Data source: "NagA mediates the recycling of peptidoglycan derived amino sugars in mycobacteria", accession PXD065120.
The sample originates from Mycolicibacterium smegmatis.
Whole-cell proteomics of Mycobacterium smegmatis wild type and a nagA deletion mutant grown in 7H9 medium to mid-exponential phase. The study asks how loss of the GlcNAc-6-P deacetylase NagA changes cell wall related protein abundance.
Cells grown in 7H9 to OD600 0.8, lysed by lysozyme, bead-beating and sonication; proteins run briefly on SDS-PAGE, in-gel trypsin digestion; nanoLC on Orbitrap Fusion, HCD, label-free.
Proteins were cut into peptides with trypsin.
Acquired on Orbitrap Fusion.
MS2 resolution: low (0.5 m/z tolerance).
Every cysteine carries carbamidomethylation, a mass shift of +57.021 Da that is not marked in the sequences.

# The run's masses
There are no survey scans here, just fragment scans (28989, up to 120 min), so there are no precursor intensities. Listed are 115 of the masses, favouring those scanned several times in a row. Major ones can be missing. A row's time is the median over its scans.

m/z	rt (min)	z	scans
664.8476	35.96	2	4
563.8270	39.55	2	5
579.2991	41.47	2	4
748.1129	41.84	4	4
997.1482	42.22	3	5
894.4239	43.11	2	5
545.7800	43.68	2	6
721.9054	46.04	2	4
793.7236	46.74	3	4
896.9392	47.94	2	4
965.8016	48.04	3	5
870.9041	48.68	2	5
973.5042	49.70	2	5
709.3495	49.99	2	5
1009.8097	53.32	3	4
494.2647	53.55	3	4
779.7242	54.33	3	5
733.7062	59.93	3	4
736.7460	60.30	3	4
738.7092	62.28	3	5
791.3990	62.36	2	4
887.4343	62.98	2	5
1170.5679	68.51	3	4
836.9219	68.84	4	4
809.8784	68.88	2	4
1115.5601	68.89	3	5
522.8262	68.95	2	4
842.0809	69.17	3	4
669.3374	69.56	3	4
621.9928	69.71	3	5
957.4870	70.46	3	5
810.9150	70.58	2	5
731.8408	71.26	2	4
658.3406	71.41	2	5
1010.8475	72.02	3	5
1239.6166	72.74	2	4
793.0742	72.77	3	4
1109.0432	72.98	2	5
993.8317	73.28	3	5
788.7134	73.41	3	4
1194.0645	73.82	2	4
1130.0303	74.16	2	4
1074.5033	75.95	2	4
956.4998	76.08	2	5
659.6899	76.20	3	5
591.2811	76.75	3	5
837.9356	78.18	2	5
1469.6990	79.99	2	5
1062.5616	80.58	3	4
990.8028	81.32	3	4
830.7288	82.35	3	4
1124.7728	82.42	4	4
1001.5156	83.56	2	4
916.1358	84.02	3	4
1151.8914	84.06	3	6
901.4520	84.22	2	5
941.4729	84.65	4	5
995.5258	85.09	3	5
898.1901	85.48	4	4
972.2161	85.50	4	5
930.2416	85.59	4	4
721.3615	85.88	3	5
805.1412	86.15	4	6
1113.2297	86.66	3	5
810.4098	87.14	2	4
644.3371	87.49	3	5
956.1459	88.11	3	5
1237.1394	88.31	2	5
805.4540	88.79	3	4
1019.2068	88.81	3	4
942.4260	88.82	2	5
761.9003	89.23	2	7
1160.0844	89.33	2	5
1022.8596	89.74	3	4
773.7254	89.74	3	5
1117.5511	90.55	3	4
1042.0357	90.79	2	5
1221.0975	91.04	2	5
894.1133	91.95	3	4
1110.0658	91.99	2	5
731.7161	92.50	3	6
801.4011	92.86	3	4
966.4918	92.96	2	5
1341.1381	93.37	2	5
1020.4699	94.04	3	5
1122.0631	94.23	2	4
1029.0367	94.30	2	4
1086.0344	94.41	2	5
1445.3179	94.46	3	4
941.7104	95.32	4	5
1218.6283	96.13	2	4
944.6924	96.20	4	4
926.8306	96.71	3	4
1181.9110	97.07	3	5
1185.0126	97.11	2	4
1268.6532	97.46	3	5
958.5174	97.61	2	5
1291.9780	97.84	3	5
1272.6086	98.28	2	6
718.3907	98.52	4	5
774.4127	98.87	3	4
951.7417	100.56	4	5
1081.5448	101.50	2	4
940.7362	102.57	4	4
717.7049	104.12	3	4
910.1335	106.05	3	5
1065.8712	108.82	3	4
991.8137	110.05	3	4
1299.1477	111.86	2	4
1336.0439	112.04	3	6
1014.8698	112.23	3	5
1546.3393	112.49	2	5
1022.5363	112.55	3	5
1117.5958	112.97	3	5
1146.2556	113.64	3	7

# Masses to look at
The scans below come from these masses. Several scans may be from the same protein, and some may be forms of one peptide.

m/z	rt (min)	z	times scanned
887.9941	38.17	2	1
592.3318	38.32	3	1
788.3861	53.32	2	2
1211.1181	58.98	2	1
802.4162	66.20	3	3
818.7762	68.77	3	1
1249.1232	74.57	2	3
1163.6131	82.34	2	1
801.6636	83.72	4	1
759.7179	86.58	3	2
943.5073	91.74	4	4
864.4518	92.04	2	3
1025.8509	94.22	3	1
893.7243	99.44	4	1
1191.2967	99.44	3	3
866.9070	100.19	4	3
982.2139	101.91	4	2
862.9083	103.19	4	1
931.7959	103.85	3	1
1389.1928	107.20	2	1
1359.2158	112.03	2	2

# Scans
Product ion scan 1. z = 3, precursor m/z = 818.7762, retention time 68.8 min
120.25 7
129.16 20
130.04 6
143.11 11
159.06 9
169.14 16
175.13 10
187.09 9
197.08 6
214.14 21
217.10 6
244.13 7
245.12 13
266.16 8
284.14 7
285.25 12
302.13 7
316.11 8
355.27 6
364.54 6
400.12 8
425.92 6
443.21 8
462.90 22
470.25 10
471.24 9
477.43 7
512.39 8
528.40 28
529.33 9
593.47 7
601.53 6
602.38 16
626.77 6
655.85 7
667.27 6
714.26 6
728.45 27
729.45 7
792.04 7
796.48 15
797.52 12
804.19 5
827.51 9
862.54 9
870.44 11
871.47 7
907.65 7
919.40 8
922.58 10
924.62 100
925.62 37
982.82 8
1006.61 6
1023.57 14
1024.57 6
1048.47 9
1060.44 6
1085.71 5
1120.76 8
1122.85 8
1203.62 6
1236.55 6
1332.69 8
Best candidate: AAAAWKDGVFADEVVPVSIPQRK
How sure: 99%
Alternatives: none close
Fragment assignments:
120.25 7 imm F
129.16 20 y1-H2O
130.04 6 none
143.11 11 b2
159.06 9 imm W
169.14 16 none
175.13 10 none
187.09 9 none
197.08 6 none
214.14 21 b3
217.10 6 none
244.13 7 none
245.12 13 none
266.16 8 none
284.14 7 none
285.25 12 b4 or y2-H2O
302.13 7 none
316.11 8 none
355.27 6 none
364.54 6 none
400.12 8 none
425.92 6 none
443.21 8 a5
462.90 22 y8++
470.25 10 none
471.24 9 none
477.43 7 none
512.39 8 y9++
528.40 28 y4
529.33 9 y4 isotope
593.47 7 b12-H2O++
601.53 6 none
602.38 16 b12++
626.77 6 none
655.85 7 none
667.27 6 none
714.26 6 b7
728.45 27 y6
729.45 7 y6 isotope
792.04 7 none
796.48 15 none
797.52 12 none
804.19 5 none
827.51 9 y7
862.54 9 none
870.44 11 b9
871.47 7 b9 isotope
907.65 7 none
919.40 8 none
922.58 10 none
924.62 100 y8
925.62 37 y8 isotope
982.82 8 none
1006.61 6 y9-NH3
1023.57 14 y9
1024.57 6 y9 isotope
1048.47 9 none
1060.44 6 none
1085.71 5 y19++
1120.76 8 none
1122.85 8 y10
1203.62 6 b12
1236.55 6 none
1332.69 8 b13

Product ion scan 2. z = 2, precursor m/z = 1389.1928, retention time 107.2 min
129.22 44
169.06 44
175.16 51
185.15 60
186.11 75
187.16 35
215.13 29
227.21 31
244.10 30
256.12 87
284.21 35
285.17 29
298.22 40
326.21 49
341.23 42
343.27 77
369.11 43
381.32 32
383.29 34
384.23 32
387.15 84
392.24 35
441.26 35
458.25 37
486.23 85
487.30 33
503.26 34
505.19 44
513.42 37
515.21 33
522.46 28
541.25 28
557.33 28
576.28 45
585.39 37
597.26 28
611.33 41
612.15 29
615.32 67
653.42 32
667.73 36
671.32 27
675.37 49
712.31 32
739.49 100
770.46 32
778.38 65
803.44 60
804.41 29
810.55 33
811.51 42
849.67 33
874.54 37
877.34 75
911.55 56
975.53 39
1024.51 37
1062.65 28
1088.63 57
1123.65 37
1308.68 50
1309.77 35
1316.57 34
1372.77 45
Best candidate: ANVPASMVEYVIMGQVLTAGAGQM[+15.9949]PAR
How sure: 99%
Alternatives: none close
Fragment assignments:
129.22 44 none
169.06 44 none
175.16 51 y1
185.15 60 none
186.11 75 b2
187.16 35 none
215.13 29 none
227.21 31 none
244.10 30 none
256.12 87 none
284.21 35 none
285.17 29 b3
298.22 40 none
326.21 49 none
341.23 42 none
343.27 77 y3
369.11 43 none
381.32 32 none
383.29 34 none
384.23 32 none
387.15 84 none
392.24 35 none
441.26 35 none
458.25 37 none
486.23 85 none
487.30 33 none
503.26 34 none
505.19 44 none
513.42 37 none
515.21 33 none
522.46 28 b6-H2O
541.25 28 none
557.33 28 none
576.28 45 none
585.39 37 none
597.26 28 none
611.33 41 none
612.15 29 none
615.32 67 none
653.42 32 none
667.73 36 none
671.32 27 b7
675.37 49 y6
712.31 32 none
739.49 100 none
770.46 32 b8
778.38 65 none
803.44 60 y8
804.41 29 y8 isotope
810.55 33 none
811.51 42 none
849.67 33 none
874.54 37 y9
877.34 75 none
911.55 56 none
975.53 39 y10
1024.51 37 none
1062.65 28 b10
1088.63 57 y11
1123.65 37 none
1308.68 50 none
1309.77 35 none
1316.57 34 none
1372.77 45 y14

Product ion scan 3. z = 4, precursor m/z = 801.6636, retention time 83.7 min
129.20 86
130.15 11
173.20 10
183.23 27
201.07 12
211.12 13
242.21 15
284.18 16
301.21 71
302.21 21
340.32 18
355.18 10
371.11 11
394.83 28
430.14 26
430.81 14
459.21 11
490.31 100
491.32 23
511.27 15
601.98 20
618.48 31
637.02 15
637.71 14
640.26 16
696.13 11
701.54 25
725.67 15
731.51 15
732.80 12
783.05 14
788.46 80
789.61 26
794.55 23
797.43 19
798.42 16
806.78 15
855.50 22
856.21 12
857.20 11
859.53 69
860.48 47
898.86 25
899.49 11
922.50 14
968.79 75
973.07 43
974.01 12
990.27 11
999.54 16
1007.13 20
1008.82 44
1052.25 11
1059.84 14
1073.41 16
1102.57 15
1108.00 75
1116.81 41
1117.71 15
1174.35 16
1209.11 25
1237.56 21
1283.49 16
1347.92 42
Best candidate: KGDPIEFAEDEGIRANTTAESLAGLKPAFR
How sure: 99%
Alternatives: none close
Fragment assignments:
129.20 86 none
130.15 11 none
173.20 10 none
183.23 27 none
201.07 12 none
211.12 13 none
242.21 15 none
284.18 16 b3-NH3
301.21 71 b3
302.21 21 none
340.32 18 none
355.18 10 none
371.11 11 none
394.83 28 none
430.14 26 none
430.81 14 none
459.21 11 none
490.31 100 y4
491.32 23 y4 isotope
511.27 15 b5
601.98 20 y17+++
618.48 31 y5
637.02 15 none
637.71 14 none
640.26 16 b6
696.13 11 none
701.54 25 b13++ or y20+++
725.67 15 none
731.51 15 y6
732.80 12 none
783.05 14 none
788.46 80 y7 or y15++
789.61 26 none
794.55 23 none
797.43 19 precursor-H2O++++
798.42 16 none
806.78 15 none
855.50 22 y24+++
856.21 12 none
857.20 11 none
859.53 69 y8
860.48 47 y8 isotope
898.86 25 none
899.49 11 none
922.50 14 b17++
968.79 75 y27+++
973.07 43 b18++
974.01 12 none
990.27 11 none
999.54 16 b19-H2O++
1007.13 20 y28+++
1008.82 44 b19++
1052.25 11 none
1059.84 14 none
1073.41 16 none
1102.57 15 b10
1108.00 75 none
1116.81 41 b21++
1117.71 15 none
1174.35 16 none
1209.11 25 none
1237.56 21 b24++
1283.49 16 none
1347.92 42 none

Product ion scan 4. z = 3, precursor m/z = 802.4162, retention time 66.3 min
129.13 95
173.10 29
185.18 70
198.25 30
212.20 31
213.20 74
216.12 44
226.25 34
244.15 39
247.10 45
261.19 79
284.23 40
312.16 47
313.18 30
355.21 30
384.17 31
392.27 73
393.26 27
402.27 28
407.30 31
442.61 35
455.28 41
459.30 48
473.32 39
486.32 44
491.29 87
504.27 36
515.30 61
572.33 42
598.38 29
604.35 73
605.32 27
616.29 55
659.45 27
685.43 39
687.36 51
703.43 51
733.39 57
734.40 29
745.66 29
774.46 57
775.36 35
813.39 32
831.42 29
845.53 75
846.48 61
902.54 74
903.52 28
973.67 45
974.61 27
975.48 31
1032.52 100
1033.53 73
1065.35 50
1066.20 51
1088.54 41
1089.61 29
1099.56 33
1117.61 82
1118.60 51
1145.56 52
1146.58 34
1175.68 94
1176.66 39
Best candidate: KDGTITAGSASQISDGAAAVIVMNK
How sure: 99%
Alternatives: none close
Fragment assignments:
129.13 95 y1-H2O
173.10 29 none
185.18 70 none
198.25 30 none
212.20 31 none
213.20 74 none
216.12 44 a2
226.25 34 none
244.15 39 b2
247.10 45 none
261.19 79 y2
284.23 40 none
312.16 47 none
313.18 30 none
355.21 30 none
384.17 31 b4-H2O
392.27 73 y3
393.26 27 y3 isotope
402.27 28 b4
407.30 31 none
442.61 35 none
455.28 41 none
459.30 48 none
473.32 39 y4-H2O
486.32 44 none
491.29 87 y4
504.27 36 none
515.30 61 b5
572.33 42 none
598.38 29 b6-H2O
604.35 73 y5
605.32 27 y5 isotope
616.29 55 b6 or b13++
659.45 27 b14++
685.43 39 y6-H2O
687.36 51 b7
703.43 51 y6
733.39 57 none
734.40 29 none
745.66 29 b16++
774.46 57 y7
775.36 35 y7 isotope
813.39 32 b9-H2O
831.42 29 b9 or y17++
845.53 75 y8
846.48 61 none
902.54 74 b10
903.52 28 b10 isotope
973.67 45 y10
974.61 27 y10 isotope
975.48 31 none
1032.52 100 none
1033.53 73 none
1065.35 50 none
1066.20 51 none
1088.54 41 y11
1089.61 29 y11 isotope
1099.56 33 none
1117.61 82 b12
1118.60 51 b12 isotope
1145.56 52 none
1146.58 34 none
1175.68 94 y12
1176.66 39 y12 isotope

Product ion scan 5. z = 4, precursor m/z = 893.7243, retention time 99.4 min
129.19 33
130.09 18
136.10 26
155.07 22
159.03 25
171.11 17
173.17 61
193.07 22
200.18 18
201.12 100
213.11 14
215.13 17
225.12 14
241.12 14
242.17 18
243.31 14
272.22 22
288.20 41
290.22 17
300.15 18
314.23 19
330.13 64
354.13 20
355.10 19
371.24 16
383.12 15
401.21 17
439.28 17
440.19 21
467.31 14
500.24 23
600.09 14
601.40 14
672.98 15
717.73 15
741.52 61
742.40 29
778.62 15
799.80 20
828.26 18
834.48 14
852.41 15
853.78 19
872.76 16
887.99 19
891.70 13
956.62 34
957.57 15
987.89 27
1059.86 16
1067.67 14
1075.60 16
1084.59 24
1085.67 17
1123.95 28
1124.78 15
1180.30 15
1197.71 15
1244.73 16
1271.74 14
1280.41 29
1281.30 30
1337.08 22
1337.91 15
Best candidate: AEELGLTWLAEIGAHGVVAGPDSTLQSQPANAIKK
How sure: 99%
Alternatives: none close
Fragment assignments:
129.19 33 y1-H2O
130.09 18 none
136.10 26 none
155.07 22 none
159.03 25 imm W
171.11 17 none
173.17 61 a2
193.07 22 none
200.18 18 none
201.12 100 b2
213.11 14 none
215.13 17 none
225.12 14 none
241.12 14 none
242.17 18 none
243.31 14 none
272.22 22 none
288.20 41 none
290.22 17 none
300.15 18 none
314.23 19 none
330.13 64 b3
354.13 20 none
355.10 19 none
371.24 16 y3-NH3 or y7++
383.12 15 none
401.21 17 none
439.28 17 none
440.19 21 none
467.31 14 none
500.24 23 b5
600.09 14 none
601.40 14 none
672.98 15 none
717.73 15 none
741.52 61 y7
742.40 29 y7 isotope
778.62 15 none
799.80 20 none
828.26 18 none
834.48 14 none
852.41 15 none
853.78 19 none
872.76 16 none
887.99 19 none
891.70 13 y27+++
956.62 34 y9
957.57 15 y9 isotope
987.89 27 none
1059.86 16 y21++
1067.67 14 none
1075.60 16 none
1084.59 24 y10 or b10
1085.67 17 none
1123.95 28 none
1124.78 15 none
1180.30 15 y24++
1197.71 15 y11
1244.73 16 y25++ or b25++
1271.74 14 none
1280.41 29 y26++
1281.30 30 none
1337.08 22 y27++
1337.91 15 none

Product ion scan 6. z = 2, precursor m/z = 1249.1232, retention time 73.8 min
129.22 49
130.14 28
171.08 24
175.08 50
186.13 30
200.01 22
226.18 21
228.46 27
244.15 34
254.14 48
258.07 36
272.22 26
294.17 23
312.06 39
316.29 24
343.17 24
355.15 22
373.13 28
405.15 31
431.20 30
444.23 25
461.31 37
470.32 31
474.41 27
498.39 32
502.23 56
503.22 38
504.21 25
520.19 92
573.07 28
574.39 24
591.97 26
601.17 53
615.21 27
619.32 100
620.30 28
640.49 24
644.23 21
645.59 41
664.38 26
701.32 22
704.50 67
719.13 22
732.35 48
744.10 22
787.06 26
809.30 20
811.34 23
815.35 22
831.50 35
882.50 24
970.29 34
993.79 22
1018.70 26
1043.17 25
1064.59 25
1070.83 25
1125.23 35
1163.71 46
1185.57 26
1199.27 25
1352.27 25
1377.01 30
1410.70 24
Best candidate: AGEFDVIVAGGQESM[+15.9949]SQAPHLLPK
How sure: 90%
Alternatives: none close
Fragment assignments:
129.22 49 b2 or y1-H2O
130.14 28 none
171.08 24 none
175.08 50 none
186.13 30 none
200.01 22 none
226.18 21 y2-H2O
228.46 27 none
244.15 34 y2
254.14 48 none
258.07 36 b3
272.22 26 none
294.17 23 none
312.06 39 none
316.29 24 none
343.17 24 none
355.15 22 none
373.13 28 none
405.15 31 b4
431.20 30 none
444.23 25 none
461.31 37 none
470.32 31 y4
474.41 27 none
498.39 32 none
502.23 56 b5-H2O
503.22 38 none
504.21 25 none
520.19 92 b5
573.07 28 none
574.39 24 none
591.97 26 none
601.17 53 b6-H2O
615.21 27 none
619.32 100 b6
620.30 28 b6 isotope
640.49 24 none
644.23 21 none
645.59 41 none
664.38 26 none
701.32 22 none
704.50 67 y6
719.13 22 none
732.35 48 b7
744.10 22 none
787.06 26 none
809.30 20 none
811.34 23 none
815.35 22 none
831.50 35 b8
882.50 24 none
970.29 34 none
993.79 22 none
1018.70 26 none
1043.17 25 none
1064.59 25 none
1070.83 25 none
1125.23 35 none
1163.71 46 none
1185.57 26 y22++
1199.27 25 none
1352.27 25 none
1377.01 30 none
1410.70 24 none

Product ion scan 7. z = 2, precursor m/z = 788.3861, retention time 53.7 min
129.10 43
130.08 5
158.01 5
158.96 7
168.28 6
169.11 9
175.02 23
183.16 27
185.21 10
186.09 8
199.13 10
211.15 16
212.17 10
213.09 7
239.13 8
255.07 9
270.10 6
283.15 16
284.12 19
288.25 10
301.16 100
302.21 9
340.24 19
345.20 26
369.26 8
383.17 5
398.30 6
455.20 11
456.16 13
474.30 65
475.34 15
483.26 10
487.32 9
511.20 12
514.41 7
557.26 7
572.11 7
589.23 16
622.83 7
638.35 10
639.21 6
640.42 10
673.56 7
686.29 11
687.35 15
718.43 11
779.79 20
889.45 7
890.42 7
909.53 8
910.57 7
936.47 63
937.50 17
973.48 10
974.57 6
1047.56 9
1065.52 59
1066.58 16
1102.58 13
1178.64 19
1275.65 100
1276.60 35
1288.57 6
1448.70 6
Compared with scan 3, this peptide measures about 1627.87 Da lighter. The peaks in common include scan 3's b3, b5, b6 and b10.
Best candidate: KGDPIEFAEDEGIR
How sure: 99%
Alternatives: none close
Fragment assignments:
129.10 43 none
130.08 5 none
158.01 5 none
158.96 7 none
168.28 6 b2-H2O
169.11 9 b2-NH3
175.02 23 y1
183.16 27 none
185.21 10 none
186.09 8 none
199.13 10 none
211.15 16 none
212.17 10 none
213.09 7 none
239.13 8 none
255.07 9 none
270.10 6 y2-H2O
283.15 16 b3-H2O
284.12 19 b3-NH3
288.25 10 y2
301.16 100 b3
302.21 9 none
340.24 19 none
345.20 26 y3
369.26 8 none
383.17 5 none
398.30 6 b4
455.20 11 none
456.16 13 none
474.30 65 y4
475.34 15 y4 isotope
483.26 10 a5
487.32 9 none
511.20 12 b5
514.41 7 none
557.26 7 none
572.11 7 none
589.23 16 y5
622.83 7 none
638.35 10 y11++
639.21 6 none
640.42 10 b6
673.56 7 none
686.29 11 none
687.35 15 none
718.43 11 y6
779.79 20 none
889.45 7 none
890.42 7 none
909.53 8 none
910.57 7 none
936.47 63 y8
937.50 17 y8 isotope
973.48 10 none
974.57 6 none
1047.56 9 y9-H2O
1065.52 59 y9
1066.58 16 y9 isotope
1102.58 13 b10
1178.64 19 y10
1275.65 100 y11
1276.60 35 y11 isotope
1288.57 6 b12
1448.70 6 none

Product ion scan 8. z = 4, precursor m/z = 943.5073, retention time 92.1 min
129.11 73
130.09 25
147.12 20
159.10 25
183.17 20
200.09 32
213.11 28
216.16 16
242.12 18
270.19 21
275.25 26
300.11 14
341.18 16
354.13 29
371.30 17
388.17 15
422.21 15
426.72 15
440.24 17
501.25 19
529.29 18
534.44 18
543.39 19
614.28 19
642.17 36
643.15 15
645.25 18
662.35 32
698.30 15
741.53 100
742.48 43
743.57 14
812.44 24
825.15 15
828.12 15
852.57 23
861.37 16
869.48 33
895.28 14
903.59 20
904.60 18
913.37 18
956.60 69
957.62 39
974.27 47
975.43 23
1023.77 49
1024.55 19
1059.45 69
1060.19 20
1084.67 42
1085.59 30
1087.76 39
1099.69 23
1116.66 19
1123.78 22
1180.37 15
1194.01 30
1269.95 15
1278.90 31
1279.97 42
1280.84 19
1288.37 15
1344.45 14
Relative to scan 5, this peptide measures about 199.13 Da heavier. The peaks in common include scan 5's y7, y9, y24++ and y26++. Shifted by that mass: that scan's b3 to 529.29 (b5 here).
Best candidate: AKAEELGLTWLAEIGAHGVVAGPDSTLQSQPANAIKK
How sure: 99%
Alternatives: none close
Fragment assignments:
129.11 73 y1-H2O
130.09 25 none
147.12 20 y1
159.10 25 imm W
183.17 20 b2-NH3
200.09 32 b2
213.11 28 none
216.16 16 none
242.12 18 none
270.19 21 none
275.25 26 y2
300.11 14 none
341.18 16 none
354.13 29 none
371.30 17 y3-NH3 or y7++
388.17 15 y3
422.21 15 none
426.72 15 none
440.24 17 none
501.25 19 a5
529.29 18 b5
534.44 18 none
543.39 19 none
614.28 19 none
642.17 36 none
643.15 15 none
645.25 18 none
662.35 32 none
698.30 15 none
741.53 100 y7
742.48 43 y7 isotope
743.57 14 none
812.44 24 b8
825.15 15 none
828.12 15 none
852.57 23 none
861.37 16 none
869.48 33 y8
895.28 14 none
903.59 20 none
904.60 18 none
913.37 18 b9 or y18++
956.60 69 y9
957.62 39 y9 isotope
974.27 47 b19++
975.43 23 none
1023.77 49 b20++
1024.55 19 none
1059.45 69 y21++ or b21++
1060.19 20 none
1084.67 42 y10
1085.59 30 y10 isotope
1087.76 39 b22++
1099.69 23 b10
1116.66 19 none
1123.78 22 y23++
1180.37 15 y24++
1194.01 30 b24++
1269.95 15 none
1278.90 31 b26-H2O++
1279.97 42 y26++
1280.84 19 none
1288.37 15 none
1344.45 14 b27++

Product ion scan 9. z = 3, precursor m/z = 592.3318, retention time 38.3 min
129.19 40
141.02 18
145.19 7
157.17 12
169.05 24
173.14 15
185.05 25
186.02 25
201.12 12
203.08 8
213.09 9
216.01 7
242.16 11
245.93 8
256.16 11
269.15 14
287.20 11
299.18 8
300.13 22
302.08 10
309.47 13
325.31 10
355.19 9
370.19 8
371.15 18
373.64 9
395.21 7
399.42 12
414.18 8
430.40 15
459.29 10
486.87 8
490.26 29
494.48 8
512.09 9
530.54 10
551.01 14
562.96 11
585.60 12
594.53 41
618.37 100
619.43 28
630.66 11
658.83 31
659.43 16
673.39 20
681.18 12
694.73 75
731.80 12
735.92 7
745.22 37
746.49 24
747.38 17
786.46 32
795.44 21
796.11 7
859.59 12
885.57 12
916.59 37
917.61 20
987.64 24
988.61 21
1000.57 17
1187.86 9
Best candidate: ANTTAESLAGLKPAFRK
How sure: 99%
Alternatives: none close
Fragment assignments:
129.19 40 y1-H2O
141.02 18 none
145.19 7 none
157.17 12 none
169.05 24 b2-NH3
173.14 15 none
185.05 25 none
186.02 25 none
201.12 12 none
203.08 8 none
213.09 9 none
216.01 7 none
242.16 11 none
245.93 8 none
256.16 11 none
269.15 14 b3-H2O
287.20 11 b3
299.18 8 none
300.13 22 none
302.08 10 none
309.47 13 none
325.31 10 none
355.19 9 none
370.19 8 b4-H2O
371.15 18 b4-NH3
373.64 9 none
395.21 7 none
399.42 12 none
414.18 8 none
430.40 15 b9++ or y7++
459.29 10 none
486.87 8 none
490.26 29 none
494.48 8 y9++
512.09 9 none
530.54 10 none
551.01 14 y10++
562.96 11 none
585.60 12 none
594.53 41 y11++
618.37 100 y5
619.43 28 y5 isotope
630.66 11 none
658.83 31 y12++
659.43 16 none
673.39 20 none
681.18 12 none
694.73 75 y13++
731.80 12 none
735.92 7 y14-H2O++
745.22 37 y14++
746.49 24 y6
747.38 17 none
786.46 32 y15-H2O++
795.44 21 y15++
796.11 7 none
859.59 12 y7
885.57 12 none
916.59 37 y8
917.61 20 y8 isotope
987.64 24 y9
988.61 21 none
1000.57 17 none
1187.86 9 y11

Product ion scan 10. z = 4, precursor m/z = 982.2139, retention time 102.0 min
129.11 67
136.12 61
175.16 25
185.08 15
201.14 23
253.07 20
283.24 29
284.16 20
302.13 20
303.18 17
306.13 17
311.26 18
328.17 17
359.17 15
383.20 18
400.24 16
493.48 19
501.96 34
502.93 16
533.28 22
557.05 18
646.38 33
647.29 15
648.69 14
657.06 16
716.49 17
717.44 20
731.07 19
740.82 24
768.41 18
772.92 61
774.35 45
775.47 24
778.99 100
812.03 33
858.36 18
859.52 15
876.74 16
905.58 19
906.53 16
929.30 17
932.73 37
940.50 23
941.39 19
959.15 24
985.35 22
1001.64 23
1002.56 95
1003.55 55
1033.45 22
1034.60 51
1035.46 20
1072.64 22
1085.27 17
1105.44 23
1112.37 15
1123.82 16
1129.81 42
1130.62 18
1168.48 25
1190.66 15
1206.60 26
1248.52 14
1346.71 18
Best candidate: EGYKYGDATLVDHLAYDGLHDVFTDQPMGALTEQR
How sure: 90%
Alternatives: none close
Fragment assignments:
129.11 67 none
136.12 61 imm Y
175.16 25 y1
185.08 15 none
201.14 23 none
253.07 20 none
283.24 29 none
284.16 20 none
302.13 20 none
303.18 17 y2
306.13 17 none
311.26 18 none
328.17 17 none
359.17 15 none
383.20 18 none
400.24 16 none
493.48 19 b9++
501.96 34 y9++
502.93 16 none
533.28 22 y4
557.05 18 none
646.38 33 y5
647.29 15 y5 isotope
648.69 14 none
657.06 16 b12++ or b18+++
716.49 17 none
717.44 20 y6
731.07 19 none
740.82 24 none
768.41 18 none
772.92 61 none
774.35 45 y7
775.47 24 y7 isotope
778.99 100 b21+++
812.03 33 b22+++
858.36 18 none
859.52 15 none
876.74 16 none
905.58 19 y8
906.53 16 none
929.30 17 none
932.73 37 b25+++
940.50 23 none
941.39 19 none
959.15 24 none
985.35 22 b9 or b18++
1001.64 23 none
1002.56 95 y9
1003.55 55 y9 isotope
1033.45 22 none
1034.60 51 none
1035.46 20 none
1072.64 22 none
1085.27 17 none
1105.44 23 none
1112.37 15 none
1123.82 16 none
1129.81 42 none
1130.62 18 y10
1168.48 25 none
1190.66 15 none
1206.60 26 none
1248.52 14 none
1346.71 18 y12

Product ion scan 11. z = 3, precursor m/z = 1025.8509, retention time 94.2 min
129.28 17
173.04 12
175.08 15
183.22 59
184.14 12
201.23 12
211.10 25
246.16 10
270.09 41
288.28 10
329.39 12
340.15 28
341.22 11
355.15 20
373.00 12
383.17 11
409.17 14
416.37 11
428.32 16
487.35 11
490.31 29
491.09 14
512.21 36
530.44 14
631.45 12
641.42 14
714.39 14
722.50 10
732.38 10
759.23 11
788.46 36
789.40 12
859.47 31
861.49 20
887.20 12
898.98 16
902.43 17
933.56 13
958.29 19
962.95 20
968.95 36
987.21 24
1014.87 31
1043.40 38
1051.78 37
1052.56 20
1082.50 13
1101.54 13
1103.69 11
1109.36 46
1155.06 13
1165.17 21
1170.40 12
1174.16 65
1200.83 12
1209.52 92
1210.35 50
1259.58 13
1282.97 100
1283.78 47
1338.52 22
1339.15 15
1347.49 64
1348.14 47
Relative to scan 3, this peptide measures about 128.09 Da lighter. The peaks in common include that scan's y4 and y8. Moved by the same mass: scan 3's b3 to 173.04 (b2 here), b5 to 383.17 (b4 here), b6 to 512.21 (b5 here).
Best candidate: GDPIEFAEDEGIRANTTAESLAGLKPAFR
How sure: 99%
Alternatives: none close
Fragment assignments:
129.28 17 none
173.04 12 b2
175.08 15 y1
183.22 59 none
184.14 12 none
201.23 12 none
211.10 25 none
246.16 10 none
270.09 41 b3
288.28 10 none
329.39 12 none
340.15 28 none
341.22 11 none
355.15 20 a4
373.00 12 none
383.17 11 b4
409.17 14 none
416.37 11 none
428.32 16 none
487.35 11 none
490.31 29 y4
491.09 14 none
512.21 36 b5
530.44 14 y10++
631.45 12 none
641.42 14 none
714.39 14 y6-NH3
722.50 10 y14-H2O++
732.38 10 none
759.23 11 none
788.46 36 y7
789.40 12 y7 isotope
859.47 31 y8
861.49 20 none
887.20 12 none
898.98 16 none
902.43 17 y17++
933.56 13 none
958.29 19 none
962.95 20 none
968.95 36 none
987.21 24 y19++
1014.87 31 none
1043.40 38 none
1051.78 37 y20++
1052.56 20 none
1082.50 13 none
1101.54 13 none
1103.69 11 none
1109.36 46 y21++ or b21++
1155.06 13 none
1165.17 21 none
1170.40 12 none
1174.16 65 none
1200.83 12 none
1209.52 92 y23++
1210.35 50 none
1259.58 13 y12
1282.97 100 y24++
1283.78 47 none
1338.52 22 none
1339.15 15 none
1347.49 64 y25++
1348.14 47 none

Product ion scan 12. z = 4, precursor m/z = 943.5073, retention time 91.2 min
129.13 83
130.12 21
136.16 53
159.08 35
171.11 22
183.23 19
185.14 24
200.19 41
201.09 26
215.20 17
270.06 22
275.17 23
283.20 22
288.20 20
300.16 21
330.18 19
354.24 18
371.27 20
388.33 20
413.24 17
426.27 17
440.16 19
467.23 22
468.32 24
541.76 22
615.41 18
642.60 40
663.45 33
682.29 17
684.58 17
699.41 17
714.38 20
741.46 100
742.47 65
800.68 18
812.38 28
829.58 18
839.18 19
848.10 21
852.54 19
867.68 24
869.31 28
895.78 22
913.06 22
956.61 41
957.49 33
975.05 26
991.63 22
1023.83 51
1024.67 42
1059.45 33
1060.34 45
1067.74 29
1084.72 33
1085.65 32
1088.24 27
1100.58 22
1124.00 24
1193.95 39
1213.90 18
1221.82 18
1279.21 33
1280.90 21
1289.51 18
Same precursor as scan 8. Shared peaks include scan 8's b20++, b24++, y2, y3, y7, y9, y10 and y23++.
Best candidate: AKAEELGLTWLAEIGAHGVVAGPDSTLQSQPANAIKK
How sure: 99%
Alternatives: none close
Fragment assignments:
129.13 83 y1-H2O
130.12 21 none
136.16 53 b3++
159.08 35 imm W
171.11 22 none
183.23 19 b2-NH3
185.14 24 none
200.19 41 b2
201.09 26 none
215.20 17 none
270.06 22 none
275.17 23 y2
283.20 22 none
288.20 20 none
300.16 21 none
330.18 19 none
354.24 18 none
371.27 20 y3-NH3 or y7++
388.33 20 y3
413.24 17 none
426.27 17 none
440.16 19 none
467.23 22 none
468.32 24 none
541.76 22 none
615.41 18 none
642.60 40 b12++ or b6
663.45 33 none
682.29 17 b7-NH3
684.58 17 none
699.41 17 b7
714.38 20 none
741.46 100 y7
742.47 65 none
800.68 18 none
812.38 28 b8
829.58 18 none
839.18 19 none
848.10 21 none
852.54 19 y8-NH3
867.68 24 none
869.31 28 none
895.78 22 none
913.06 22 y18++
956.61 41 y9
957.49 33 none
975.05 26 none
991.63 22 none
1023.83 51 b20++
1024.67 42 none
1059.45 33 b21++ or y21++
1060.34 45 none
1067.74 29 none
1084.72 33 y10
1085.65 32 none
1088.24 27 none
1100.58 22 none
1124.00 24 y23++
1193.95 39 b24++
1213.90 18 none
1221.82 18 none
1279.21 33 none
1280.90 21 none
1289.51 18 none

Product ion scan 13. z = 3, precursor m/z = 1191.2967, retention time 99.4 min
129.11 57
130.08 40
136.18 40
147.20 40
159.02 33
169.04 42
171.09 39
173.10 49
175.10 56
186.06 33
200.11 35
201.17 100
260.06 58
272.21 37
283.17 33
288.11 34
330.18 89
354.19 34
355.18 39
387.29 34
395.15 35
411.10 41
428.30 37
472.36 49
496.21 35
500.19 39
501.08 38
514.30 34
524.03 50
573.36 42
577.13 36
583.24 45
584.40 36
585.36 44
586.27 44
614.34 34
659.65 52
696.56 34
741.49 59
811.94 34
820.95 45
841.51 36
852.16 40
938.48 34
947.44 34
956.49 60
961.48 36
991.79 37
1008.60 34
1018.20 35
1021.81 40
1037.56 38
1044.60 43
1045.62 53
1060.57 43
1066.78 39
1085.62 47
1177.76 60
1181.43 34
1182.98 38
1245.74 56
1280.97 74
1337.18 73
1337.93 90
Same neutral mass as scan 5, in a different charge state and at about the same time. Recurring here: scan 5's b2, b3, b5, y7, y9 and y27++.
Best candidate: AEELGLTWLAEIGAHGVVAGPDSTLQSQPANAIKK
How sure: 60%
Alternatives: AVLADALGVHLDGFQRITADPASMSVVRYTELR, probability 5%
Fragment assignments under the best match:
129.11 57 y1-H2O
130.08 40 none
136.18 40 none
147.20 40 y1
159.02 33 imm W
169.04 42 none
171.09 39 none
173.10 49 a2
175.10 56 none
186.06 33 none
200.11 35 none
201.17 100 b2
260.06 58 none
272.21 37 none
283.17 33 none
288.11 34 none
330.18 89 b3
354.19 34 none
355.18 39 none
387.29 34 none
395.15 35 none
411.10 41 none
428.30 37 none
472.36 49 none
496.21 35 none
500.19 39 b5
501.08 38 none
514.30 34 none
524.03 50 none
573.36 42 y5
577.13 36 none
583.24 45 none
584.40 36 none
585.36 44 none
586.27 44 none
614.34 34 none
659.65 52 none
696.56 34 none
741.49 59 y7
811.94 34 none
820.95 45 none
841.51 36 none
852.16 40 none
938.48 34 none
947.44 34 none
956.49 60 y9
961.48 36 none
991.79 37 none
1008.60 34 none
1018.20 35 none
1021.81 40 none
1037.56 38 none
1044.60 43 none
1045.62 53 none
1060.57 43 none
1066.78 39 none
1085.62 47 none
1177.76 60 none
1181.43 34 none
1182.98 38 none
1245.74 56 none
1280.97 74 none
1337.18 73 y27++
1337.93 90 none

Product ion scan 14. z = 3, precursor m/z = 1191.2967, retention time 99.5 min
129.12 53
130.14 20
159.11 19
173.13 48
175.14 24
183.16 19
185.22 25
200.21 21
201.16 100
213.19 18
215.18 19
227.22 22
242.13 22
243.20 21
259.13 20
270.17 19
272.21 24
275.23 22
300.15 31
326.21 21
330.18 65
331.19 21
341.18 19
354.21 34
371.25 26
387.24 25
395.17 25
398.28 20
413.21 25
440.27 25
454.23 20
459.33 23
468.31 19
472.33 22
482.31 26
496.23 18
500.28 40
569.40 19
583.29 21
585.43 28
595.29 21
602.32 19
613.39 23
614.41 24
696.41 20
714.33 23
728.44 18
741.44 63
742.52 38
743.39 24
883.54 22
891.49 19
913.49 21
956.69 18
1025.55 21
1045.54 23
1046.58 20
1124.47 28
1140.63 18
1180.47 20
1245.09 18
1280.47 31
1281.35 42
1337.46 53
The same neutral mass as scan 5, at another charge and at about the same time. Shared peaks include scan 5's b2, b3, b5, y7, y9, y24++ and y26++.
Best candidate: AEELGLTWLAEIGAHGVVAGPDSTLQSQPANAIKK
How sure: 90%
Alternatives: none close
Fragment assignments:
129.12 53 y1-H2O
130.14 20 none
159.11 19 imm W
173.13 48 a2
175.14 24 none
183.16 19 b2-H2O
185.22 25 none
200.21 21 none
201.16 100 b2
213.19 18 none
215.18 19 none
227.22 22 none
242.13 22 none
243.20 21 none
259.13 20 none
270.17 19 none
272.21 24 none
275.23 22 y2
300.15 31 none
326.21 21 none
330.18 65 b3
331.19 21 none
341.18 19 none
354.21 34 none
371.25 26 y7++ or y3-NH3
387.24 25 none
395.17 25 none
398.28 20 none
413.21 25 none
440.27 25 none
454.23 20 none
459.33 23 y4
468.31 19 none
472.33 22 a5
482.31 26 b5-H2O
496.23 18 none
500.28 40 b5
569.40 19 none
583.29 21 none
585.43 28 none
595.29 21 b6-H2O
602.32 19 none
613.39 23 b6
614.41 24 none
696.41 20 b7-H2O
714.33 23 b7
728.44 18 none
741.44 63 y7
742.52 38 y7 isotope
743.39 24 none
883.54 22 none
891.49 19 none
913.49 21 y18++
956.69 18 y9
1025.55 21 none
1045.54 23 none
1046.58 20 none
1124.47 28 none
1140.63 18 none
1180.47 20 y24++
1245.09 18 y25++ or b25++
1280.47 31 y26++
1281.35 42 none
1337.46 53 none

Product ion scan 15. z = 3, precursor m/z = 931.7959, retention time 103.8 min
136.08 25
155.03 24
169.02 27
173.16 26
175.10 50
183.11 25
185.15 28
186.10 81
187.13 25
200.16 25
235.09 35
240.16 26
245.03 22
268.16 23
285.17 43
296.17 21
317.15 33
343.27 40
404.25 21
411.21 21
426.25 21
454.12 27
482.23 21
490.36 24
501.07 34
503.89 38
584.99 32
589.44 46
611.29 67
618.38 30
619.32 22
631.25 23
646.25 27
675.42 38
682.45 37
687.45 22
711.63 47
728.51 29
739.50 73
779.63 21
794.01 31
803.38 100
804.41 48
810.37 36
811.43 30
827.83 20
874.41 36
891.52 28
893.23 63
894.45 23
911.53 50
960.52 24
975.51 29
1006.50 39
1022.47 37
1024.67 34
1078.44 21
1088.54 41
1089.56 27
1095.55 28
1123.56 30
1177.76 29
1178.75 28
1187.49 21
Against scan 2, the neutral mass is about 15.99 Da heavier. Shared peaks include that scan's b3, y1, y3, y6, y8, y9, y10 and y11. Moved by the same mass: scan 2's b10 to 1078.44.
Best candidate: ANVPASM[+15.9949]VEYVIMGQVLTAGAGQM[+15.9949]PAR
How sure: 98%
Alternatives: none close
Fragment assignments:
136.08 25 imm Y
155.03 24 none
169.02 27 b2-NH3
173.16 26 none
175.10 50 y1
183.11 25 none
185.15 28 none
186.10 81 b2
187.13 25 none
200.16 25 none
235.09 35 none
240.16 26 none
245.03 22 none
268.16 23 b3-NH3
285.17 43 b3
296.17 21 none
317.15 33 none
343.27 40 y3
404.25 21 none
411.21 21 none
426.25 21 none
454.12 27 none
482.23 21 none
490.36 24 y4
501.07 34 none
503.89 38 none
584.99 32 none
589.44 46 none
611.29 67 none
618.38 30 y5
619.32 22 none
631.25 23 none
646.25 27 none
675.42 38 y6
682.45 37 none
687.45 22 none
711.63 47 b13++
728.51 29 none
739.50 73 none
779.63 21 none
794.01 31 none
803.38 100 y8
804.41 48 y8 isotope
810.37 36 none
811.43 30 none
827.83 20 none
874.41 36 y9
891.52 28 none
893.23 63 none
894.45 23 none
911.53 50 none
960.52 24 b18++
975.51 29 y10
1006.50 39 none
1022.47 37 none
1024.67 34 b20++
1078.44 21 b10
1088.54 41 y11
1089.56 27 y11 isotope
1095.55 28 none
1123.56 30 none
1177.76 29 none
1178.75 28 none
1187.49 21 y12

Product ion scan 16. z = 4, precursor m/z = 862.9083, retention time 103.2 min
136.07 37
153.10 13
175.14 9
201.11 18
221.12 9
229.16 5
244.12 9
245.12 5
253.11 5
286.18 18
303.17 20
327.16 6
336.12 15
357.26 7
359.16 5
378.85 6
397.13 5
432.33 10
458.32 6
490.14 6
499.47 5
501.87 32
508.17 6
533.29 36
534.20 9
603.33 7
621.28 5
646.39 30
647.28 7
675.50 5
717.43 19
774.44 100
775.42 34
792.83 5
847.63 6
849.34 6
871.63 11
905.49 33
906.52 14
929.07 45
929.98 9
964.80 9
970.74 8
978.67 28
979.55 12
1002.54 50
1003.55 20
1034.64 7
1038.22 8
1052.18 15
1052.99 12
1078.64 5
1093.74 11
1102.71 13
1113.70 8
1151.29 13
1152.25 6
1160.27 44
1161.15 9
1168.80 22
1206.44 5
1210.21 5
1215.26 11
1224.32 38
Compared with scan 10, the neutral mass is about 477.22 Da lighter. Shared peaks include scan 10's y2, y4, y5, y6, y7, y8, y9 and y9++.
Best candidate: YGDATLVDHLAYDGLHDVFTDQPMGALTEQR
How sure: 99%
Alternatives: none close
Fragment assignments:
136.07 37 imm Y
153.10 13 none
175.14 9 y1
201.11 18 none
221.12 9 b2
229.16 5 none
244.12 9 none
245.12 5 none
253.11 5 none
286.18 18 y2-NH3
303.17 20 y2
327.16 6 none
336.12 15 b3
357.26 7 none
359.16 5 y6++
378.85 6 none
397.13 5 none
432.33 10 y3
458.32 6 none
490.14 6 b5-H2O
499.47 5 none
501.87 32 y9++
508.17 6 b5
533.29 36 y4
534.20 9 y4 isotope
603.33 7 b6-H2O
621.28 5 b6
646.39 30 y5
647.28 7 y5 isotope
675.50 5 none
717.43 19 y6
774.44 100 y7
775.42 34 y7 isotope
792.83 5 none
847.63 6 none
849.34 6 none
871.63 11 b16++
905.49 33 y8
906.52 14 y8 isotope
929.07 45 b17++
929.98 9 none
964.80 9 none
970.74 8 none
978.67 28 b18++
979.55 12 none
1002.54 50 y9
1003.55 20 y9 isotope
1034.64 7 none
1038.22 8 none
1052.18 15 b19++
1052.99 12 none
1078.64 5 none
1093.74 11 b20-H2O++
1102.71 13 b20++
1113.70 8 none
1151.29 13 b21-H2O++
1152.25 6 none
1160.27 44 b21++
1161.15 9 none
1168.80 22 none
1206.44 5 none
1210.21 5 none
1215.26 11 b22-H2O++
1224.32 38 b22++

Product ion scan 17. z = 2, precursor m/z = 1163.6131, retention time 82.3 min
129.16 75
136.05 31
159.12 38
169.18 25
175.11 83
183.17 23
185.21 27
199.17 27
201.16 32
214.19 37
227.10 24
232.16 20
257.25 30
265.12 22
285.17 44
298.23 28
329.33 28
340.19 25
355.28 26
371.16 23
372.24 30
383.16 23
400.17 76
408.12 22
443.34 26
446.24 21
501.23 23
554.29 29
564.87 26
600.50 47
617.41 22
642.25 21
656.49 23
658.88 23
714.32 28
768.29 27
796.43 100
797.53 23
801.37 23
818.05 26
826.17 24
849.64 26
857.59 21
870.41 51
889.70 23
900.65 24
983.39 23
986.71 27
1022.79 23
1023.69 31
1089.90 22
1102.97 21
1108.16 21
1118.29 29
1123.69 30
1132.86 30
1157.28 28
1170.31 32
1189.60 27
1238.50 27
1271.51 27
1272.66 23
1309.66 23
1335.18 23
Against scan 1, the neutral mass is about 128.10 Da lighter. Shared peaks include scan 1's b3, b7 and b9. Shifted by that mass: scan 1's y4 to 400.17 (y3 here), y6 to 600.50 (y5 here), y8 to 796.43 (y7 here).
Best candidate: AAAAWKDGVFADEVVPVSIPQR
How sure: 99%
Alternatives: none close
Fragment assignments:
129.16 75 none
136.05 31 none
159.12 38 imm W
169.18 25 none
175.11 83 y1
183.17 23 none
185.21 27 none
199.17 27 none
201.16 32 none
214.19 37 b3
227.10 24 none
232.16 20 none
257.25 30 none
265.12 22 none
285.17 44 b4
298.23 28 none
329.33 28 none
340.19 25 none
355.28 26 none
371.16 23 none
372.24 30 none
383.16 23 y3-NH3
400.17 76 y3
408.12 22 none
443.34 26 none
446.24 21 none
501.23 23 none
554.29 29 none
564.87 26 none
600.50 47 y5
617.41 22 none
642.25 21 none
656.49 23 none
658.88 23 none
714.32 28 b7
768.29 27 none
796.43 100 y7
797.53 23 y7 isotope
801.37 23 none
818.05 26 none
826.17 24 none
849.64 26 none
857.59 21 none
870.41 51 b9
889.70 23 none
900.65 24 none
983.39 23 none
986.71 27 none
1022.79 23 none
1023.69 31 none
1089.90 22 none
1102.97 21 none
1108.16 21 none
1118.29 29 none
1123.69 30 y10
1132.86 30 none
1157.28 28 none
1170.31 32 none
1189.60 27 none
1238.50 27 none
1271.51 27 none
1272.66 23 none
1309.66 23 y12
1335.18 23 none

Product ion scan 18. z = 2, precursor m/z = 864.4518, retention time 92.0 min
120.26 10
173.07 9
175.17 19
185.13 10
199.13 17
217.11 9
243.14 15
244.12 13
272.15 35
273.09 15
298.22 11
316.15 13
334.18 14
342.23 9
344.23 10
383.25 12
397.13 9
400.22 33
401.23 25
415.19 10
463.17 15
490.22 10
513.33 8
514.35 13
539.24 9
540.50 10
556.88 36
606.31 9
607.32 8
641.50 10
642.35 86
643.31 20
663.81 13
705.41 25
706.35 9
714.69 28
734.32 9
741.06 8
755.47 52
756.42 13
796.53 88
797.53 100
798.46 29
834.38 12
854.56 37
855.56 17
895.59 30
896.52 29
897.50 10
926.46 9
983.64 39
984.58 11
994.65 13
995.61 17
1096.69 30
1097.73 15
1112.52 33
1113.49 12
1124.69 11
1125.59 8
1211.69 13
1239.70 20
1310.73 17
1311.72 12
Relative to scan 17, this peptide measures about 598.32 Da lighter. The peaks in common include scan 17's y1, y3 and y7. Moved by the same mass: that scan's b9 to 272.15 (b3 here).
Best candidate: DGVFADEVVPVSIPQR
How sure: 99%
Alternatives: none close
Fragment assignments:
120.26 10 imm F
173.07 9 b2
175.17 19 y1
185.13 10 none
199.13 17 none
217.11 9 none
243.14 15 none
244.12 13 none
272.15 35 b3
273.09 15 none
298.22 11 none
316.15 13 none
334.18 14 none
342.23 9 none
344.23 10 none
383.25 12 y3-NH3
397.13 9 none
400.22 33 y3
401.23 25 none
415.19 10 none
463.17 15 none
490.22 10 b5
513.33 8 y4
514.35 13 none
539.24 9 none
540.50 10 none
556.88 36 none
606.31 9 none
607.32 8 none
641.50 10 none
642.35 86 none
643.31 20 none
663.81 13 none
705.41 25 none
706.35 9 none
714.69 28 none
734.32 9 b7
741.06 8 none
755.47 52 none
756.42 13 none
796.53 88 y7
797.53 100 none
798.46 29 none
834.38 12 none
854.56 37 none
855.56 17 none
895.59 30 y8
896.52 29 none
897.50 10 none
926.46 9 none
983.64 39 none
984.58 11 none
994.65 13 y9
995.61 17 none
1096.69 30 none
1097.73 15 none
1112.52 33 none
1113.49 12 none
1124.69 11 none
1125.59 8 none
1211.69 13 none
1239.70 20 none
1310.73 17 b13-H2O
1311.72 12 b13-H2O isotope

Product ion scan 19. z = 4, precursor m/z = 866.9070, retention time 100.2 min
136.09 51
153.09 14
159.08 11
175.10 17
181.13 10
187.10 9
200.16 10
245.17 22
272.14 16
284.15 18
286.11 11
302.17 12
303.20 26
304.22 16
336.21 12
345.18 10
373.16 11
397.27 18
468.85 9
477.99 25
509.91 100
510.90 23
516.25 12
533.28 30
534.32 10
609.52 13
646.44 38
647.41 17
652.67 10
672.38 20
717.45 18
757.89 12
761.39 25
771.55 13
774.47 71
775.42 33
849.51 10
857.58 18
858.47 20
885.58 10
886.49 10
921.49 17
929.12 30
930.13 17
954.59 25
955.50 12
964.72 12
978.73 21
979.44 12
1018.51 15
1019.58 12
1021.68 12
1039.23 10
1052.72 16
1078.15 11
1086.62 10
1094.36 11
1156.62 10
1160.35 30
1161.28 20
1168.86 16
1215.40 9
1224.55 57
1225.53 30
Relative to scan 16, the neutral mass is about 15.99 Da heavier. The peaks in common include that scan's b21++, b22++, y1, y2, y4, y5, y6 and y7. Moved by the same mass, divided by the ion's charge: scan 16's y8 to 921.49, y9 to 1018.51, y9++ to 509.91.
Best candidate: YGDATLVDHLAYDGLHDVFTDQPM[+15.9949]GALTEQR
How sure: 90%
Alternatives: none close
Fragment assignments:
136.09 51 imm Y
153.09 14 none
159.08 11 none
175.10 17 y1
181.13 10 none
187.10 9 none
200.16 10 none
245.17 22 none
272.14 16 none
284.15 18 none
286.11 11 none
302.17 12 none
303.20 26 y2
304.22 16 none
336.21 12 b3
345.18 10 none
373.16 11 none
397.27 18 none
468.85 9 none
477.99 25 none
509.91 100 y9++
510.90 23 none
516.25 12 y4-NH3
533.28 30 y4
534.32 10 y4 isotope
609.52 13 none
646.44 38 y5
647.41 17 y5 isotope
652.67 10 none
672.38 20 none
717.45 18 y6
757.89 12 none
761.39 25 none
771.55 13 none
774.47 71 y7
775.42 33 y7 isotope
849.51 10 none
857.58 18 none
858.47 20 none
885.58 10 none
886.49 10 none
921.49 17 y8
929.12 30 b17++
930.13 17 none
954.59 25 none
955.50 12 none
964.72 12 none
978.73 21 b18++ or y17-H2O++
979.44 12 none
1018.51 15 y9
1019.58 12 y9 isotope
1021.68 12 none
1039.23 10 none
1052.72 16 none
1078.15 11 none
1086.62 10 none
1094.36 11 none
1156.62 10 b11
1160.35 30 b21++
1161.28 20 none
1168.86 16 none
1215.40 9 none
1224.55 57 b22++
1225.53 30 none

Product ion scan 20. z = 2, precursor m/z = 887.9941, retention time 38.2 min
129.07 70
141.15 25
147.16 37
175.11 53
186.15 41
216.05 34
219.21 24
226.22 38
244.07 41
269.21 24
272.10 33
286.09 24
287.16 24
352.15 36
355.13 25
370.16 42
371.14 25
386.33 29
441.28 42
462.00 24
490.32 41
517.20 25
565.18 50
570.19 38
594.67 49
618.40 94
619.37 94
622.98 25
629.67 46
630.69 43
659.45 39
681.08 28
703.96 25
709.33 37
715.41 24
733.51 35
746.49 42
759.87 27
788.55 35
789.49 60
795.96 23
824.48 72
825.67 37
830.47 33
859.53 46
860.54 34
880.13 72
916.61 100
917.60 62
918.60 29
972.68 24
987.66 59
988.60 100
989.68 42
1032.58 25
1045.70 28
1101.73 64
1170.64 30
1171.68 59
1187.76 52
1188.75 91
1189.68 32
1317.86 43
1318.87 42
The same neutral mass as scan 9, at another charge and at about the same time. Recurring here: that scan's b3, y5, y6, y8, y9, y11 and y11++.
Best candidate: ANTTAESLAGLKPAFRK
How sure: 99%
Alternatives: none close
Fragment assignments:
129.07 70 none
141.15 25 none
147.16 37 y1
175.11 53 none
186.15 41 b2
216.05 34 none
219.21 24 none
226.22 38 none
244.07 41 none
269.21 24 b3-H2O
272.10 33 none
286.09 24 none
287.16 24 b3
352.15 36 none
355.13 25 none
370.16 42 b4-H2O
371.14 25 none
386.33 29 none
441.28 42 b5-H2O
462.00 24 none
490.32 41 none
517.20 25 none
565.18 50 none
570.19 38 none
594.67 49 y11++
618.40 94 y5
619.37 94 none
622.98 25 none
629.67 46 none
630.69 43 none
659.45 39 none
681.08 28 none
703.96 25 none
709.33 37 none
715.41 24 none
733.51 35 none
746.49 42 y6
759.87 27 none
788.55 35 b8
789.49 60 none
795.96 23 none
824.48 72 none
825.67 37 none
830.47 33 none
859.53 46 y7 or b9
860.54 34 none
880.13 72 none
916.61 100 y8
917.60 62 y8 isotope
918.60 29 none
972.68 24 none
987.66 59 y9
988.60 100 none
989.68 42 none
1032.58 25 none
1045.70 28 none
1101.73 64 none
1170.64 30 none
1171.68 59 none
1187.76 52 y11
1188.75 91 none
1189.68 32 none
1317.86 43 none
1318.87 42 none

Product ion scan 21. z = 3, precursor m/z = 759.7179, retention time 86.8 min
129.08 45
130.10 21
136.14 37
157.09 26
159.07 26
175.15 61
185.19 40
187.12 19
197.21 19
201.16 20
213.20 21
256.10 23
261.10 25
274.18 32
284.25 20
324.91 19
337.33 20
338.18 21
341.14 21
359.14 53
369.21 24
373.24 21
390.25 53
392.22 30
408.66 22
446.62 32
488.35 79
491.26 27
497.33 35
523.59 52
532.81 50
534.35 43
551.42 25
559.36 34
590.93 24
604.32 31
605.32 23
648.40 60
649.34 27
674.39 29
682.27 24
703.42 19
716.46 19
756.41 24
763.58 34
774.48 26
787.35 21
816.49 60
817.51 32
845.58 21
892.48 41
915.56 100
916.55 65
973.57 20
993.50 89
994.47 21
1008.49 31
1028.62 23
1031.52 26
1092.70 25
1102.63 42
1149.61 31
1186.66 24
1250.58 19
Against scan 4, the neutral mass is about 128.09 Da lighter. Recurring here: that scan's y2, y3, y4, y5, y8 and y10. Shifted by that mass: that scan's b4 to 274.18 (b3 here), b7 to 559.36 (b6 here).
Best candidate: DGTITAGSASQISDGAAAVIVMNK
How sure: 99%
Alternatives: none close
Fragment assignments:
129.08 45 y1-H2O
130.10 21 none
136.14 37 none
157.09 26 none
159.07 26 none
175.15 61 none
185.19 40 none
187.12 19 none
197.21 19 none
201.16 20 none
213.20 21 none
256.10 23 b3-H2O
261.10 25 y2
274.18 32 b3
284.25 20 none
324.91 19 none
337.33 20 none
338.18 21 none
341.14 21 none
359.14 53 none
369.21 24 b4-H2O
373.24 21 none
390.25 53 none
392.22 30 y3
408.66 22 none
446.62 32 none
488.35 79 b5
491.26 27 y4
497.33 35 none
523.59 52 none
532.81 50 none
534.35 43 none
551.42 25 none
559.36 34 b6
590.93 24 none
604.32 31 y5
605.32 23 none
648.40 60 none
649.34 27 none
674.39 29 none
682.27 24 none
703.42 19 b8 or y6
716.46 19 none
756.41 24 b9-H2O
763.58 34 none
774.48 26 y7 or b9
787.35 21 none
816.49 60 none
817.51 32 none
845.58 21 y8
892.48 41 none
915.56 100 none
916.55 65 y9
973.57 20 y10
993.50 89 none
994.47 21 none
1008.49 31 none
1028.62 23 none
1031.52 26 none
1092.70 25 none
1102.63 42 b12
1149.61 31 none
1186.66 24 none
1250.58 19 none

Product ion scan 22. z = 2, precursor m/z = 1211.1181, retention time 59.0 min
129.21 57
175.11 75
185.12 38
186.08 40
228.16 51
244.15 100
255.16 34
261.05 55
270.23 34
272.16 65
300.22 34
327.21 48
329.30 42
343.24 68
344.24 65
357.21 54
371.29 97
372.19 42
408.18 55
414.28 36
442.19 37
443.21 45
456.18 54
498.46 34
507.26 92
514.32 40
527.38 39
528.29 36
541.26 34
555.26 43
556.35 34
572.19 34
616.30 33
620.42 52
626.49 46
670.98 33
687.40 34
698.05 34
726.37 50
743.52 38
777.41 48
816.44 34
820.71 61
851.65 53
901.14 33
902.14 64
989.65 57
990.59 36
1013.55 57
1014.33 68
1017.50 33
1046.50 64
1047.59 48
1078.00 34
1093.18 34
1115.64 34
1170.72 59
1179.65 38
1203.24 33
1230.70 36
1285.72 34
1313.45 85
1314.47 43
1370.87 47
Relative to scan 4, the neutral mass is about 15.99 Da heavier. Shared peaks include that scan's b2, b7 and y2. Shifted by that mass: scan 4's y3 to 408.18, y4 to 507.26, y5 to 620.42, y10 to 989.65.
Best candidate: KDGTITAGSASQISDGAAAVIVM[+15.9949]NK
How sure: 99%
Alternatives: none close
Fragment assignments:
129.21 57 none
175.11 75 none
185.12 38 none
186.08 40 none
228.16 51 none
244.15 100 b2
255.16 34 none
261.05 55 y2
270.23 34 none
272.16 65 none
300.22 34 none
327.21 48 none
329.30 42 none
343.24 68 none
344.24 65 none
357.21 54 none
371.29 97 none
372.19 42 none
408.18 55 y3
414.28 36 none
442.19 37 none
443.21 45 none
456.18 54 none
498.46 34 none
507.26 92 y4
514.32 40 none
527.38 39 none
528.29 36 none
541.26 34 none
555.26 43 none
556.35 34 none
572.19 34 none
616.30 33 b6
620.42 52 y5
626.49 46 none
670.98 33 none
687.40 34 b7
698.05 34 none
726.37 50 b8-H2O
743.52 38 none
777.41 48 none
816.44 34 none
820.71 61 none
851.65 53 none
901.14 33 none
902.14 64 none
989.65 57 y10
990.59 36 y10 isotope
1013.55 57 none
1014.33 68 none
1017.50 33 none
1046.50 64 none
1047.59 48 none
1078.00 34 none
1093.18 34 none
1115.64 34 none
1170.72 59 none
1179.65 38 none
1203.24 33 none
1230.70 36 b13
1285.72 34 none
1313.45 85 none
1314.47 43 none
1370.87 47 none

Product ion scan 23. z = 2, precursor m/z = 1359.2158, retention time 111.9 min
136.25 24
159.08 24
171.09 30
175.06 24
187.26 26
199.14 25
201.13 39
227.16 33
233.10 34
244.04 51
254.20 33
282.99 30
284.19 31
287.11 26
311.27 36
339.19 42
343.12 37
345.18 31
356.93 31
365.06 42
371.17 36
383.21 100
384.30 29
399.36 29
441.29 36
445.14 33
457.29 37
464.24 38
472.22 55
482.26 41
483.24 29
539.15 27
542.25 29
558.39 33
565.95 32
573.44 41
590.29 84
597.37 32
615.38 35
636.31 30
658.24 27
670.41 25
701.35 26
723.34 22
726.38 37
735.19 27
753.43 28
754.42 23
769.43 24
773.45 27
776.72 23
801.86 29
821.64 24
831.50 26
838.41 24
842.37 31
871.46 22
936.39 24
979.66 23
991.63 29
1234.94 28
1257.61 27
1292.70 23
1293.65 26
Best candidate: EGITVDQLDVIEINEAFAAVALASTK
How sure: 60%
Alternatives: none close
Fragment assignments:
136.25 24 none
159.08 24 a2
171.09 30 none
175.06 24 none
187.26 26 b2
199.14 25 none
201.13 39 none
227.16 33 none
233.10 34 none
244.04 51 none
254.20 33 none
282.99 30 none
284.19 31 none
287.11 26 none
311.27 36 none
339.19 42 none
343.12 37 none
345.18 31 none
356.93 31 none
365.06 42 none
371.17 36 none
383.21 100 b4-H2O
384.30 29 b4-H2O isotope
399.36 29 none
441.29 36 none
445.14 33 none
457.29 37 none
464.24 38 none
472.22 55 none
482.26 41 b5-H2O
483.24 29 none
539.15 27 none
542.25 29 none
558.39 33 none
565.95 32 none
573.44 41 none
590.29 84 y6
597.37 32 b6-H2O
615.38 35 b6
636.31 30 none
658.24 27 none
670.41 25 none
701.35 26 none
723.34 22 none
726.38 37 b7-NH3
735.19 27 none
753.43 28 none
754.42 23 none
769.43 24 none
773.45 27 none
776.72 23 none
801.86 29 none
821.64 24 none
831.50 26 y9
838.41 24 b8-H2O
842.37 31 none
871.46 22 none
936.39 24 none
979.66 23 none
991.63 29 none
1234.94 28 none
1257.61 27 none
1292.70 23 y13
1293.65 26 none

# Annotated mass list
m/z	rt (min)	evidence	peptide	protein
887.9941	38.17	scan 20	ANTTAESLAGLKPAFRK	MSMEG_4920
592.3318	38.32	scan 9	ANTTAESLAGLKPAFRK	MSMEG_4920
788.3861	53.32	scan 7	KGDPIEFAEDEGIR	MSMEG_4920
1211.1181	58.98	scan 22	KDGTITAGSASQISDGAAAVIVM[+15.9949]NK	MSMEG_4920
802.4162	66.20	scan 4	KDGTITAGSASQISDGAAAVIVMNK	MSMEG_4920
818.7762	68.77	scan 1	AAAAWKDGVFADEVVPVSIPQRK	MSMEG_4920
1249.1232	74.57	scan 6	AGEFDVIVAGGQESM[+15.9949]SQAPHLLPK	MSMEG_4920
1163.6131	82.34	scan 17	AAAAWKDGVFADEVVPVSIPQR	MSMEG_4920
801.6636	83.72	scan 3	KGDPIEFAEDEGIRANTTAESLAGLKPAFR	MSMEG_4920
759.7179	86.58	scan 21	DGTITAGSASQISDGAAAVIVMNK	MSMEG_4920
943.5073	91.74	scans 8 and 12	AKAEELGLTWLAEIGAHGVVAGPDSTLQSQPANAIKK	MSMEG_4920
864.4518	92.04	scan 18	DGVFADEVVPVSIPQR	MSMEG_4920
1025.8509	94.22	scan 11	GDPIEFAEDEGIRANTTAESLAGLKPAFR	MSMEG_4920
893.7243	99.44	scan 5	AEELGLTWLAEIGAHGVVAGPDSTLQSQPANAIKK	MSMEG_4920
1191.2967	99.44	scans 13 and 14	AEELGLTWLAEIGAHGVVAGPDSTLQSQPANAIKK	MSMEG_4920
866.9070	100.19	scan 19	YGDATLVDHLAYDGLHDVFTDQPM[+15.9949]GALTEQR	MSMEG_4920
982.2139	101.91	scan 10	EGYKYGDATLVDHLAYDGLHDVFTDQPMGALTEQR	MSMEG_4920
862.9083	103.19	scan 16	YGDATLVDHLAYDGLHDVFTDQPMGALTEQR	MSMEG_4920
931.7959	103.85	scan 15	ANVPASM[+15.9949]VEYVIMGQVLTAGAGQM[+15.9949]PAR	MSMEG_4920
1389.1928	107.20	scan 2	ANVPASMVEYVIMGQVLTAGAGQM[+15.9949]PAR	MSMEG_4920
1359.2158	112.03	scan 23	EGITVDQLDVIEINEAFAAVALASTK (uncertain)	MSMEG_4920, if the peptide is right

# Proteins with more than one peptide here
- Scans 1, 2, 3, 4, 5, 6, 7, 8, 9, 10, 11, 12, 14, 15, 16, 17, 18, 19, 20, 21 and 22: 15 peptides of Probable acetyl-CoA acetyltransferase (MSMEG_4920, A0R1Y7). These scans cover residues 37-63, 100-123, 126-160 and 182-295 of its 388 residues. Scans 13 and 23 may belong here too.